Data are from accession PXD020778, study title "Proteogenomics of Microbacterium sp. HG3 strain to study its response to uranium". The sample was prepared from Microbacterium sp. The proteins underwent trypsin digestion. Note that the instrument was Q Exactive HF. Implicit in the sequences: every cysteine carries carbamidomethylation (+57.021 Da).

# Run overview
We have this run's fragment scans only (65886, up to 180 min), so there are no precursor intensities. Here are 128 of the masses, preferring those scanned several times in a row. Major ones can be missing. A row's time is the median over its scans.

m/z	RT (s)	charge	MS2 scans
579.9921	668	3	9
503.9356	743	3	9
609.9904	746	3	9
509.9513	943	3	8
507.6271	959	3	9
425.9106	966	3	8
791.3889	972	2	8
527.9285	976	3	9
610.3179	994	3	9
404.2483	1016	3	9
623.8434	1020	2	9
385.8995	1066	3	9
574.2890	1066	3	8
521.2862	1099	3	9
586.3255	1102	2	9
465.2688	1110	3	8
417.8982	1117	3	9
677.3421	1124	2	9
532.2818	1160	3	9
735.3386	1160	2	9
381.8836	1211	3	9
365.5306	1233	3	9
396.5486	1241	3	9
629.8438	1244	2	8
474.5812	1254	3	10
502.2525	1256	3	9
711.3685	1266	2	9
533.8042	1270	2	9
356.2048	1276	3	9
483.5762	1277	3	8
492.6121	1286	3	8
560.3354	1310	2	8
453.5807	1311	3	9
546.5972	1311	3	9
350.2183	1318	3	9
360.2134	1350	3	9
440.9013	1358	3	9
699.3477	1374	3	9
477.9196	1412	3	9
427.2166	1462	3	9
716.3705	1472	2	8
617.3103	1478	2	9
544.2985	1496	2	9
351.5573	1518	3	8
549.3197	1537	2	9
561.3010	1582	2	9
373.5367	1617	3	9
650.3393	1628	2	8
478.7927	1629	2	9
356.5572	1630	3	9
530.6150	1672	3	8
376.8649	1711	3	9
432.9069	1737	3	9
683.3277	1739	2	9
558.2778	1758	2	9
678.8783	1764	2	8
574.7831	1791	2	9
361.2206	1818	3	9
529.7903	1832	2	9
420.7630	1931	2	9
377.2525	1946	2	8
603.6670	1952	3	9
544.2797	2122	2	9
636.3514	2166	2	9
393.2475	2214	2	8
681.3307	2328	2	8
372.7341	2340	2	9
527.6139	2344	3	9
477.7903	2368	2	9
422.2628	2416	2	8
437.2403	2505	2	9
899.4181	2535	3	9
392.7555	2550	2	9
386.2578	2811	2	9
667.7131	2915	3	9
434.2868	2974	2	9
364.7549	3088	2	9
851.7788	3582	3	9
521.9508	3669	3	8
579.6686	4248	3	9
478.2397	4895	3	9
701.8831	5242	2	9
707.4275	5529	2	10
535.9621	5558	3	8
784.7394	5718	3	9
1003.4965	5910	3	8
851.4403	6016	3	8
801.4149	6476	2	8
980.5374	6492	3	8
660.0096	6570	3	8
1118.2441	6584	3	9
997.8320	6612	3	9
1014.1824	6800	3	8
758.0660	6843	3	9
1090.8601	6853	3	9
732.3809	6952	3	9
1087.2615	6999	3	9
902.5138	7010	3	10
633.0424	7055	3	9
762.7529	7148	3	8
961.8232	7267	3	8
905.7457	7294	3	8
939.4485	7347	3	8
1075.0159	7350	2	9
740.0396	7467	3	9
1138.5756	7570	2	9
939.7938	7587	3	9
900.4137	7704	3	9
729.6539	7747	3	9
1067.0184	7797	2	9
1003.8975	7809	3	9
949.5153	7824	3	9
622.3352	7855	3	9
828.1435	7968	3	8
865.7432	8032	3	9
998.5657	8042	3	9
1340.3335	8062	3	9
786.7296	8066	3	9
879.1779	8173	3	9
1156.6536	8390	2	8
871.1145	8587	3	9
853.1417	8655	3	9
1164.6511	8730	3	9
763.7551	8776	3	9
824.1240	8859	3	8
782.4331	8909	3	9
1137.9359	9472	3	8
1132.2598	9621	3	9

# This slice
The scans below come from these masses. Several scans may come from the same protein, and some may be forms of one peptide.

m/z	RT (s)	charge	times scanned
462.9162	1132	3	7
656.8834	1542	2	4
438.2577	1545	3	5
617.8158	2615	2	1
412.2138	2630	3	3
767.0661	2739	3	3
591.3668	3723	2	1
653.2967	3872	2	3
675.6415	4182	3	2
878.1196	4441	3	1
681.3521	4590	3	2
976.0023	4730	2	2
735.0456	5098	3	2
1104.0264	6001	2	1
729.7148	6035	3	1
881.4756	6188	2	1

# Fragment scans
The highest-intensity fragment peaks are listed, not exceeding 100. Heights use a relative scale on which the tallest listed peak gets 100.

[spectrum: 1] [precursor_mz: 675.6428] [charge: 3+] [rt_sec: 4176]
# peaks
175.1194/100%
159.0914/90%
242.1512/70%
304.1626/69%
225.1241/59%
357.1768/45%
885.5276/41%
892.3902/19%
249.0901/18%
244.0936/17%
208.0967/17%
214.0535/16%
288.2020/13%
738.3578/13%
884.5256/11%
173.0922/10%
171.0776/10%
Explained peaks:
- y1, 175.1194
- y2, 304.1626
- y14++, 892.3902
- b2, 242.1512
- b3, 357.1768
- b2-NH3, 225.1241
- int QD, 244.0936
- imm W, 159.0914
Peptide call: LQDWWTDADRSAFEER, probability 90%
From: Peptidase M13 (NMQ05_16415, A0ACD4B510, Microbacterium maritypicum)

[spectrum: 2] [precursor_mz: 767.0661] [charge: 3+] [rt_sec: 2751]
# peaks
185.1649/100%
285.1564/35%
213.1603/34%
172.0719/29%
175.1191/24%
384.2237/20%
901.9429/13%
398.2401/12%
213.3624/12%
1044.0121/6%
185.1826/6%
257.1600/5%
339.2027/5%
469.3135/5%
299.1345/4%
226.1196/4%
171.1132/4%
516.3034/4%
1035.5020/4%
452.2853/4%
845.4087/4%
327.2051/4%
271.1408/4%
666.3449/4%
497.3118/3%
Explained peaks:
- y1, 175.1191
- y4, 516.3034
- y11++, 666.3449
- y14++, 845.4087
- y15++, 901.9429
- y18++, 1044.0121
- b2, 213.1603
- b3, 327.2051
- b4, 384.2237
- b5, 497.3118
- y18-NH3++, 1035.5020
- a2, 185.1649
- a5, 469.3135
- int GI, 171.1132
- int NG, 172.0719
- int VNG, 271.1408
- int NGI, 285.1564
- int NGIL, 398.2401
Peptide call: LVNGILNEDTLATYHEQGRR, probability 90%
From: Argininosuccinate synthase (argG, A0ACD4B6H0, Microbacterium maritypicum)

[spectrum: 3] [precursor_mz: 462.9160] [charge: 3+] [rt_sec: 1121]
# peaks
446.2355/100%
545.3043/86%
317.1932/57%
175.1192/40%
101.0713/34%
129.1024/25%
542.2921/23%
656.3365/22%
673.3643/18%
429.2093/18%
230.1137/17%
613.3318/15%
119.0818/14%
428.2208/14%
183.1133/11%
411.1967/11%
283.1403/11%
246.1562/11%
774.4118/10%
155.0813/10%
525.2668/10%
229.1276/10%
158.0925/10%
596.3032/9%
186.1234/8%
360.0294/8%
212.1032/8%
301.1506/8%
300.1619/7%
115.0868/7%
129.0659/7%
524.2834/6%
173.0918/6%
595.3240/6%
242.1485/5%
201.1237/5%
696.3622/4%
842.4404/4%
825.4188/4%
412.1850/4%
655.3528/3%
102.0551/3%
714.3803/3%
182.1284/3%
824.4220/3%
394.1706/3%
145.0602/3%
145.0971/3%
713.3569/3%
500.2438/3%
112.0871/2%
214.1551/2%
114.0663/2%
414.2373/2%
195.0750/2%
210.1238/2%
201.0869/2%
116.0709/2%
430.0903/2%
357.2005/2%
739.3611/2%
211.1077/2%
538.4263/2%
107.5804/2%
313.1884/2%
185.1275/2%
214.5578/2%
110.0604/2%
Explained peaks:
- y1, 175.1192
- y2, 246.1562
- y3, 317.1932
- y4, 446.2355
- y5, 545.3043
- y6, 673.3643
- y7, 774.4118
- b3, 301.1506
- b4, 429.2093
- b5, 542.2921
- b6, 613.3318
- b7, 714.3803
- b8, 842.4404
- y1-NH3, 158.0925
- y2-NH3, 229.1276
- y4-H2O, 428.2208
- y6-H2O, 655.3528
- y6-NH3, 656.3365
- b3-H2O, 283.1403
- b4-H2O, 411.1967
- b4-NH3, 412.1850
- b5-H2O, 524.2834
- b5-NH3, 525.2668
- b6-H2O, 595.3240
- b6-NH3, 596.3032
- b7-H2O, 696.3622
- b8-H2O, 824.4220
- a2, 145.0602
- int AT-CO, 145.0971
- int AT-H2O, 155.0813
- int AT, 173.0918
- int LA, 185.1275
- int GK, 186.1234
- int EA, 201.0869
- int TQ-H2O, 212.1032
- int QL-CO, 214.1551
- int TQ, 230.1137
- int QL, 242.1485
- int QLA, 313.1884
- int QLAT, 414.2373
- imm Q, 101.0713
- imm E, 102.0551
- imm R-NH3, 112.0871
Peptide call: DGKQLATQVEAAR, probability 99%

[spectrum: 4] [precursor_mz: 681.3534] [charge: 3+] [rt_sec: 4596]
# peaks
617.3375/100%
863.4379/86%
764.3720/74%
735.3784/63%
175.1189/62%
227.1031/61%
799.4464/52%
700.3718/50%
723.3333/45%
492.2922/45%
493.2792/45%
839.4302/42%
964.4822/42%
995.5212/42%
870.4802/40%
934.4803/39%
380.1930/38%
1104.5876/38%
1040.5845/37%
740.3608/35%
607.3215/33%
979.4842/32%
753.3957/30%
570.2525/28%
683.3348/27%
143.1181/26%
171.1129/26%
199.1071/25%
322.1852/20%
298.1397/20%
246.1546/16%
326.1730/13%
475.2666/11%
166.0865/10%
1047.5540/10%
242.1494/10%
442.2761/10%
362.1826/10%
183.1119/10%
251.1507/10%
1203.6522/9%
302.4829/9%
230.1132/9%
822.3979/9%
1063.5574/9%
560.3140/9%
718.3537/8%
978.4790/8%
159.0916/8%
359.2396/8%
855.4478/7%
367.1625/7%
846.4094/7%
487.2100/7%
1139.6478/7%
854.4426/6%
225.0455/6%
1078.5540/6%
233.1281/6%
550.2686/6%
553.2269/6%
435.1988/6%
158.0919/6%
Explained peaks:
- y1, 175.1189
- y2, 322.1852
- y4, 492.2922
- y5, 607.3215
- y6, 735.3784
- y7, 863.4379
- y8, 964.4822
- y9, 1063.5574
- b3, 380.1930
- b4, 493.2792
- b6, 753.3957
- b8, 979.4842
- b9, 1078.5540
- b12++, 718.3537
- b16++, 934.4803
- y1-NH3, 158.0919
- y7-NH3, 846.4094
- b3-H2O, 362.1826
- b4-H2O, 475.2666
- int PEV, 326.1730
Peptide call: ELHLPYPEVTQQDGIFR, probability 99%
Probable co-eluting peptide: PEASANIGVVGLAVM[+15.9949]GSNLAR [z=3] - b2 227.1031, y2 246.1546, b3 298.1397, y3 359.2396, y5 560.3140, b6 570.2525, y6 617.3375, b7 683.3348, b8 740.3608, y7 764.3720, b9 839.4302, b11 995.5212, y11 1104.5876, y12 1203.6522

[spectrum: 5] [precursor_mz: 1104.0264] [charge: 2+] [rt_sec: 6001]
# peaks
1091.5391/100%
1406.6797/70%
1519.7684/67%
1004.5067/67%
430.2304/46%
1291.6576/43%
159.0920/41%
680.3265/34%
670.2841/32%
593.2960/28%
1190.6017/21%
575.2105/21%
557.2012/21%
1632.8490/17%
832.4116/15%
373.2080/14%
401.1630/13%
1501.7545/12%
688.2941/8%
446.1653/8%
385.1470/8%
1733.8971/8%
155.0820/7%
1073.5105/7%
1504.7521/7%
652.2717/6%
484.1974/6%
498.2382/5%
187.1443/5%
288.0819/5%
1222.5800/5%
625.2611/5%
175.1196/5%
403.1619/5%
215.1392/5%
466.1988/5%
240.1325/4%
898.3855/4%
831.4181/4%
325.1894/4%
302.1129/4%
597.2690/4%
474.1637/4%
Explained peaks:
- y3, 373.2080
- y4, 430.2304
- y5, 593.2960
- y6, 680.3265
- y9, 1004.5067
- y10, 1091.5391
- y11, 1190.6017
- y12, 1291.6576
- y13, 1406.6797
- y14, 1519.7684
- y15, 1632.8490
- y16, 1733.8971
- b3, 288.0819
- b4, 474.1637
- b5, 575.2105
- b6, 688.2941
- y14-H2O, 1501.7545
- b5-H2O, 557.2012
- b6-H2O, 670.2841
- a4, 446.1653
- int GP, 155.0820
- int TI-CO, 187.1443
- int TI, 215.1392
- int DW, 302.1129
- int PNL, 325.1894
- int DWT, 403.1619
- imm W, 159.0920
Peptide call: GDDWTILDTVSPNLSYGPEK, probability 99%
From: Argininosuccinate synthase (argG, A0ACD4B6H0, Microbacterium maritypicum)

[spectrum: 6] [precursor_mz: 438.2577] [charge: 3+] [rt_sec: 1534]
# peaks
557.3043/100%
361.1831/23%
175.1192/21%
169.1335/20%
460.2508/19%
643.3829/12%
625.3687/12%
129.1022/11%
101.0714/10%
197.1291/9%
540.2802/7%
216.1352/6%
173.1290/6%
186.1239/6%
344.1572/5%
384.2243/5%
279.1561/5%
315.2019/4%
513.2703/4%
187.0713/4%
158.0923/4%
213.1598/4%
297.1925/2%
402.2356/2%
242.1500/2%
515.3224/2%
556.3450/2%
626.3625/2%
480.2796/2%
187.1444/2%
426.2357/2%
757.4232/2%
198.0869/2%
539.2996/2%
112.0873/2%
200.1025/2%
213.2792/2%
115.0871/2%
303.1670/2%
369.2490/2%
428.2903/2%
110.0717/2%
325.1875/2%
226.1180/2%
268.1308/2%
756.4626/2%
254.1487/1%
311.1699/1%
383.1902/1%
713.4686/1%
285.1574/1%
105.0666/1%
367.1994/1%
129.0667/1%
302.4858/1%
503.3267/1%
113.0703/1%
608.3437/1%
Explained peaks:
- y1, 175.1192
- y3, 361.1831
- y4, 460.2508
- y5, 557.3043
- y5++, 279.1561
- y7, 757.4232
- b2, 216.1352
- b3, 315.2019
- b4, 428.2903
- b5, 556.3450
- b6, 643.3829
- b7, 756.4626
- y1-NH3, 158.0923
- y3-NH3, 344.1572
- y5-H2O, 539.2996
- y5-NH3, 540.2802
- b3-H2O, 297.1925
- b6-H2O, 625.3687
- int PV-CO, 169.1335
- int GE, 187.0713
- int PV, 197.1291
- int VL, 213.1598
- int LQ, 242.1500
- int PVG, 254.1487
- int PVGE, 383.1902
- int QSLP, 426.2357
- imm Q, 101.0714
- imm R-NH3, 112.0873
Peptide call: SKVLQSLPVGER, probability 99%
From: Argininosuccinate synthase (argG, A0ACD4B6H0, Microbacterium maritypicum)

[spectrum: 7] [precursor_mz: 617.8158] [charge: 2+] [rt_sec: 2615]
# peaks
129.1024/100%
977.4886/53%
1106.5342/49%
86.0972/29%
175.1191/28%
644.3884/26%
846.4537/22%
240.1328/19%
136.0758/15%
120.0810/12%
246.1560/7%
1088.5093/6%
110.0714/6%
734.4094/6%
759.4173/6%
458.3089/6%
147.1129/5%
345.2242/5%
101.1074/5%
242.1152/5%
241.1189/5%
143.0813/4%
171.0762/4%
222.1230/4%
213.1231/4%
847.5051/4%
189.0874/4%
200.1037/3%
Explained peaks:
- y1, 175.1191
- y2, 246.1560
- y3, 345.2242
- y4, 458.3089
- y5, 644.3884
- y6, 759.4173
- y7, 846.4537
- y8, 977.4886
- y9, 1106.5342
- b2-H2O, 240.1328
- b2-NH3, 241.1189
- a1, 101.1074
- imm L/I, 86.0972
Peptide call: KEMSDWLVAR, probability 99%
From: Argininosuccinate synthase (argG, A0ACD4B6H0, Microbacterium maritypicum)

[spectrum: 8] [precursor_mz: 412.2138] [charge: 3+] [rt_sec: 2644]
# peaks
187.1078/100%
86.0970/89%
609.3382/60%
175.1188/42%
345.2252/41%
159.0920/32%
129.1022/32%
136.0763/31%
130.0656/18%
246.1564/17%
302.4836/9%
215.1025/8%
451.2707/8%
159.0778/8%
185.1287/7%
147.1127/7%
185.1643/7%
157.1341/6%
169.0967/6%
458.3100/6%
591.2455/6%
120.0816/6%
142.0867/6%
The same neutral mass as scan 7, at another charge and at about the same time. Shared peaks include scan 7's y1, y2, y3 and y4.
Explained peaks:
- y1, 175.1188
- y2, 246.1564
- y3, 345.2252
- y4, 458.3100
- b5, 591.2455
- imm L/I, 86.0970
- imm W, 159.0920
Peptide call: KEMSDWLVAR, probability 99%
From: Argininosuccinate synthase (argG, A0ACD4B6H0, Microbacterium maritypicum)

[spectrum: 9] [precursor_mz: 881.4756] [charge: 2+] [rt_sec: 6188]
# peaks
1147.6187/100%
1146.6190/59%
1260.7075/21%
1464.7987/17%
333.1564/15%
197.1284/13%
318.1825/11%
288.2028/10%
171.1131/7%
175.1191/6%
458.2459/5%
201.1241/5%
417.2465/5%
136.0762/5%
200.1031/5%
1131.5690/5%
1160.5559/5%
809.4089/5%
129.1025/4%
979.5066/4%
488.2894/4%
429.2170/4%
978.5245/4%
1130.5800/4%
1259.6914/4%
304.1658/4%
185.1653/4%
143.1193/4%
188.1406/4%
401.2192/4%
Explained peaks:
- y1, 175.1191
- y2, 288.2028
- y3, 417.2465
- y4, 488.2894
- y8, 978.5245
- y10, 1146.6190
- y11, 1259.6914
- b2, 171.1131
- a2, 143.1193
- int GFL, 318.1825
- int QGF, 333.1564
Peptide call: VAQGFLPAEFTLAELR, probability 90%
From: ADP-ribose pyrophosphatase (MLI01_17870, A0A4Y4B853, Microbacterium maritypicum)

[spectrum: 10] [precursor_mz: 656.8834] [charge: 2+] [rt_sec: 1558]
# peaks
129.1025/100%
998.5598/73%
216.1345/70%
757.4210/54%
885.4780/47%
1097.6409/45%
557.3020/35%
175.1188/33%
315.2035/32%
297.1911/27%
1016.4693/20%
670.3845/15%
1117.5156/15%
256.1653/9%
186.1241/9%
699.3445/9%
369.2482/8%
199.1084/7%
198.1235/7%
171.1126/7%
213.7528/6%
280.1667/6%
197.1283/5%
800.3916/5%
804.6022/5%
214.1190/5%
The same neutral mass as scan 6, at another charge and at about the same time. Shared peaks include scan 6's b2, b3, y1, y5 and y7.
Explained peaks:
- y1, 175.1188
- y5, 557.3020
- y6, 670.3845
- y7, 757.4210
- y8, 885.4780
- y9, 998.5598
- y10, 1097.6409
- b2, 216.1345
- b3, 315.2035
- b2-H2O, 198.1235
- b2-NH3, 199.1084
- b3-H2O, 297.1911
Peptide call: SKVLQSLPVGER, probability 99%
From: Argininosuccinate synthase (argG, A0ACD4B6H0, Microbacterium maritypicum)
Probable co-eluting peptide: VPTSETPYTYR [z=2] - b2 197.1283, y5 699.3445, y6 800.3916, y8 1016.4693, y9 1117.5156

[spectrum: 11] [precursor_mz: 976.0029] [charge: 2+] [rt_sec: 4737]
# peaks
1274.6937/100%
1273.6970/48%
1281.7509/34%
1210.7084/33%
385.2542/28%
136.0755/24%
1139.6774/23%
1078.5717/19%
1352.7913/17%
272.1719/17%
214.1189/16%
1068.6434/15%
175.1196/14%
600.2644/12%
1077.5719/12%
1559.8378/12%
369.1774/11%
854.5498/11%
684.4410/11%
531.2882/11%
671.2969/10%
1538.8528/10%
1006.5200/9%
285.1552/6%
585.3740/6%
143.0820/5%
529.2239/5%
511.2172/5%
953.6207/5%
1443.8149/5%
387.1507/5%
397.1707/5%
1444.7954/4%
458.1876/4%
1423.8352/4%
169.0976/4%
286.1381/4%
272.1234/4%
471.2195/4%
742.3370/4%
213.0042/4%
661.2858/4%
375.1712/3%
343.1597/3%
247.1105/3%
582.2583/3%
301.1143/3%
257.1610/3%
Explained peaks: no assignments
Peptide call: no confident match

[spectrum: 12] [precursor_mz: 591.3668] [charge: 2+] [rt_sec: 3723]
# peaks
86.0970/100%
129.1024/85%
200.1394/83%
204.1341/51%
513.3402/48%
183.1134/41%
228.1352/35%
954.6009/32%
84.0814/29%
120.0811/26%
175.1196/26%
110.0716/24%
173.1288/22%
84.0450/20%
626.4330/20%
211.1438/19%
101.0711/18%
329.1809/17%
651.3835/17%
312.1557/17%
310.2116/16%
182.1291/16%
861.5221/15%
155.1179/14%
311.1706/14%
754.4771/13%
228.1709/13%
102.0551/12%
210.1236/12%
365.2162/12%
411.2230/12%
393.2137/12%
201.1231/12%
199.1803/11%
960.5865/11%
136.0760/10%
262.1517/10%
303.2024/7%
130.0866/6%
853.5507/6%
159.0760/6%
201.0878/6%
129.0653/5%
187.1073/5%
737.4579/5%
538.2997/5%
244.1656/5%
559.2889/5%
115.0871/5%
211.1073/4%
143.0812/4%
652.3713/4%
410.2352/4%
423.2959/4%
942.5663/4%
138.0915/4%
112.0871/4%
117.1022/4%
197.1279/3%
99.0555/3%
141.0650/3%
Explained peaks:
- y2, 204.1341
- y3, 303.2024
- y5, 513.3402
- y6, 626.4330
- y7, 754.4771
- y8, 853.5507
- y9, 954.6009
- b2, 228.1352
- b3, 329.1809
- y2-NH3, 187.1073
- y7-NH3, 737.4579
- b2-H2O, 210.1236
- b2-NH3, 211.1073
- b3-H2O, 311.1706
- b3-NH3, 312.1557
- b4-H2O, 410.2352
- b4-NH3, 411.2230
- b5-H2O, 538.2997
- b6-H2O, 651.3835
- b6-NH3, 652.3713
- b8-H2O, 861.5221
- b9-H2O, 960.5865
- a1, 101.0711
- a2, 200.1394
- int VT-CO, 173.1288
- int VT-H2O, 183.1134
- int VT, 201.1231
- int LP, 211.1438
- int VK, 228.1709
- int PLV, 310.2116
- int LPLV, 423.2959
- imm Q-NH3, 84.0450
- imm K-NH3, 84.0814
- imm L/I, 86.0970
Peptide call: QVTVQLPLVKG, probability 99%

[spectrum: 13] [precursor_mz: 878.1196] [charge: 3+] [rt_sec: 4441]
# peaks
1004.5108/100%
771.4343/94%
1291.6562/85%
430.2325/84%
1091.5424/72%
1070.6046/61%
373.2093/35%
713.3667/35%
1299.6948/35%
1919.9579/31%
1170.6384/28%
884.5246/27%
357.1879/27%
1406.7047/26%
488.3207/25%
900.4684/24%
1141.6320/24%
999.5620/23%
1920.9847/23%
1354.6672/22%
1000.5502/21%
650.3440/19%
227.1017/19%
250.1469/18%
Relative to scan 5, this peptide measures about 425.30 Da heavier. Recurring here: that scan's y3, y4, y9, y10, y12 and y13. Moved by the same mass: that scan's b3 to 713.3667 (b6 here).
Explained peaks:
- y3, 373.2093
- y4, 430.2325
- y9, 1004.5108
- y10, 1091.5424
- y12, 1291.6562
- y13, 1406.7047
- y17, 1919.9579
- b6, 713.3667
- b6++, 357.1879
- int PE, 227.1017
Peptide call: LRRGDDWTILDTVSPNLSYGPEK, probability 90%
From: Argininosuccinate synthase (argG, A0ACD4B6H0, Microbacterium maritypicum)

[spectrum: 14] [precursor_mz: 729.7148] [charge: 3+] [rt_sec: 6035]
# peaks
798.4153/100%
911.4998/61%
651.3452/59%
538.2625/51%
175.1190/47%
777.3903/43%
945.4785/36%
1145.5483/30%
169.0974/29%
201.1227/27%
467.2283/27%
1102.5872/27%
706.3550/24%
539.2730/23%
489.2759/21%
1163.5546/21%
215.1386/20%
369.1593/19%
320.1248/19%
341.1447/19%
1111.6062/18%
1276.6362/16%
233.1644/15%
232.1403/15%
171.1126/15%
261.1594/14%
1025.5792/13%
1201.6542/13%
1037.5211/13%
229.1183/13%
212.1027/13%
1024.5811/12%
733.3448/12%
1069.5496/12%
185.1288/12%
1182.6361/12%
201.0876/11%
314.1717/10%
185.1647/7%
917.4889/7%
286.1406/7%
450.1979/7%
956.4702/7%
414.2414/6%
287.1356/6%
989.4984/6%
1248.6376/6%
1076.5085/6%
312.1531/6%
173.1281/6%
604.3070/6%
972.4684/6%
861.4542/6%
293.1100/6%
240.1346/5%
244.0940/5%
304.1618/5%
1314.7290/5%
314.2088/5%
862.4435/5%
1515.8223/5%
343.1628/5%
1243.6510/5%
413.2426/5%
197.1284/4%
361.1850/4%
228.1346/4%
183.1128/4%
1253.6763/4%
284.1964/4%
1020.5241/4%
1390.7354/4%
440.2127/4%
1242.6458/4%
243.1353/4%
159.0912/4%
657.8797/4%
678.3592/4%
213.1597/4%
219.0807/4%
Explained peaks:
- y1, 175.1190
- y2, 304.1618
- y3, 467.2283
- y4, 538.2625
- y5, 651.3452
- y6, 798.4153
- y7, 911.4998
- y8, 1024.5811
- y9, 1111.6062
- y10, 1242.6458
- b4, 414.2414
- b6, 706.3550
- b7, 777.3903
- b9, 945.4785
- b10, 1076.5085
- b11, 1163.5546
- b12, 1276.6362
- y2-NH3, 287.1356
- y3-NH3, 450.1979
- b11-H2O, 1145.5483
- a6, 678.3592
- a9, 917.4889
- a12, 1248.6376
- int AP, 169.0974
- int GI, 171.1126
- int SL-CO, 173.1281
- int SL-H2O, 183.1128
- int IA, 185.1288
- int EA, 201.0876
- int SL, 201.1227
- int MS, 219.0807
- int LF-CO, 233.1644
- int APA, 240.1346
- int LF, 261.1594
- int SLL, 314.2088
- y8 isotope, 1025.5792
- y10 isotope, 1243.6510
Peptide call: SRGIYEAPAMSLLFIAYER, probability 99%
From: Argininosuccinate synthase (argG, A0ACD4B6H0, Microbacterium maritypicum)

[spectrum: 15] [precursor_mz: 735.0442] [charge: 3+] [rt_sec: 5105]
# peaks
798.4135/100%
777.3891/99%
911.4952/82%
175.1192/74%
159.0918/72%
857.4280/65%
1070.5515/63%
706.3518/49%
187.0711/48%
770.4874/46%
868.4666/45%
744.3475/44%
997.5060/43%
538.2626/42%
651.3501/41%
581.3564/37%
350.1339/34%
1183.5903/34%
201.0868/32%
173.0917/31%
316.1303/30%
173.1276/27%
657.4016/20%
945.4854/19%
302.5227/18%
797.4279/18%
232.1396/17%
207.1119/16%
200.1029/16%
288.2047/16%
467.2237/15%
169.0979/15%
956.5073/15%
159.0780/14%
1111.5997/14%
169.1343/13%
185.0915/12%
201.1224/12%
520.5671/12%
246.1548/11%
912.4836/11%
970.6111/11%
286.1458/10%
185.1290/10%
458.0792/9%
Relative to scan 14, this peptide measures about 15.99 Da heavier. Recurring here: scan 14's b9, y1, y3, y4, y5, y6, y7 and y9.
Explained peaks:
- y1, 175.1192
- y3, 467.2237
- y4, 538.2626
- y5, 651.3501
- y6, 798.4135
- y7, 911.4952
- y9, 1111.5997
- b6, 706.3518
- b7, 777.3891
- b9, 945.4854
- int AP, 169.0979
- int EA-CO, 173.0917
- int SL-CO, 173.1276
- int IA, 185.1290
- int EA, 201.0868
- int SL, 201.1224
- int PAM[+15.9949], 316.1303
Peptide call: SRGIYEAPAM[+15.9949]SLLFIAYER, probability 99%
From: Argininosuccinate synthase (argG, A0ACD4B6H0, Microbacterium maritypicum)

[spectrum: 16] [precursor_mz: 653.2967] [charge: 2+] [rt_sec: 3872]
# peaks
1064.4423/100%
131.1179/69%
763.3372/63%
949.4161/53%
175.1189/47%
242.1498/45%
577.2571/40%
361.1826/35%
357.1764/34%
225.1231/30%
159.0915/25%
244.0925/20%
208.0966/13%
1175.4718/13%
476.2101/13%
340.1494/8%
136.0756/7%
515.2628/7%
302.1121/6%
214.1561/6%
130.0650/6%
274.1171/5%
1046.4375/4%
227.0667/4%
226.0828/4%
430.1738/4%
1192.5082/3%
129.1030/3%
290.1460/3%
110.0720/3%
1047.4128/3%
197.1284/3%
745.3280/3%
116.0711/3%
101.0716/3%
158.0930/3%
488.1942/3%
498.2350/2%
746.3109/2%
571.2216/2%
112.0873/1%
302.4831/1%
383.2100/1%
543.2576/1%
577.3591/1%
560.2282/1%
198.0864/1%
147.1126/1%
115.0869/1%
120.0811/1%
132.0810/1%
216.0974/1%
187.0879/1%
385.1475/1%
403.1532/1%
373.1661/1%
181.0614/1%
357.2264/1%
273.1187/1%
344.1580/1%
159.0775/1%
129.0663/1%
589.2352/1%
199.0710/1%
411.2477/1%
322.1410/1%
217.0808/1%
Against scan 1, this peptide measures about 719.33 Da lighter. The peaks in common include scan 1's b2, b3 and y1.
Explained peaks:
- y1, 175.1189
- y2, 290.1460
- y3, 361.1826
- y4, 476.2101
- y5, 577.2571
- y6, 763.3372
- y7, 949.4161
- y8, 1064.4423
- y9, 1192.5082
- b2, 242.1498
- b3, 357.1764
- b4, 543.2576
- y1-NH3, 158.0930
- y2-NH3, 273.1187
- y3-NH3, 344.1580
- y5-NH3, 560.2282
- y6-H2O, 745.3280
- y6-NH3, 746.3109
- y6-H2O++, 373.1661
- y8-H2O, 1046.4375
- y8-NH3, 1047.4128
- y9-NH3, 1175.4718
- b2-NH3, 225.1231
- b3-NH3, 340.1494
- a2, 214.1561
- a4, 515.2628
- int TD-H2O, 199.0710
- int QD-CO, 216.0974
- int TD, 217.0808
- int QD, 244.0925
- int DW-CO, 274.1171
- int DW, 302.1121
- int QDW, 430.1738
- int DWW, 488.1942
- imm Q, 101.0716
- imm R-NH3, 112.0873
- imm W, 159.0915
Peptide call: LQDWWTDADR, probability 99%
From: Peptidase M13 (NMQ05_16415, A0ACD4B510, Microbacterium maritypicum)

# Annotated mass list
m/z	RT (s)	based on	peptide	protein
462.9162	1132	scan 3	DGKQLATQVEAAR	-
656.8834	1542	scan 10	SKVLQSLPVGER	argG
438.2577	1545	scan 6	SKVLQSLPVGER	argG
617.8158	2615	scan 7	KEMSDWLVAR	argG
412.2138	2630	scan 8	KEMSDWLVAR	argG
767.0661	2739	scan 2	LVNGILNEDTLATYHEQGRR	argG
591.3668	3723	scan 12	QVTVQLPLVKG	-
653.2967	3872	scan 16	LQDWWTDADR	Peptidase M13 (A0ACD4B510)
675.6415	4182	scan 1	LQDWWTDADRSAFEER	Peptidase M13 (A0ACD4B510)
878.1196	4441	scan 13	LRRGDDWTILDTVSPNLSYGPEK	argG
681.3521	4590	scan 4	ELHLPYPEVTQQDGIFR	-
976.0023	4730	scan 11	unknown	-
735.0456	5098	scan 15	SRGIYEAPAM[+15.9949]SLLFIAYER	argG
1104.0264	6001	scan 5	GDDWTILDTVSPNLSYGPEK	argG
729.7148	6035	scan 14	SRGIYEAPAMSLLFIAYER	argG
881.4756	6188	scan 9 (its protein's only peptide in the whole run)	VAQGFLPAEFTLAELR	ADP-ribose pyrophosphatase (A0A4Y4B853) (rests on one peptide)

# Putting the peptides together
- Scans 1 and 16: 2 peptides of Peptidase M13 (NMQ05_16415, A0ACD4B510, Microbacterium maritypicum). These scans cover residues 507-522 of its 654 residues.
- Scans 2, 5, 6, 7, 8, 10, 13, 14 and 15: 6 peptides of Argininosuccinate synthase (argG, A0ACD4B6H0, Microbacterium maritypicum). These scans cover residues 2-13, 170-179, 288-326 and 364-386 of its 481 residues.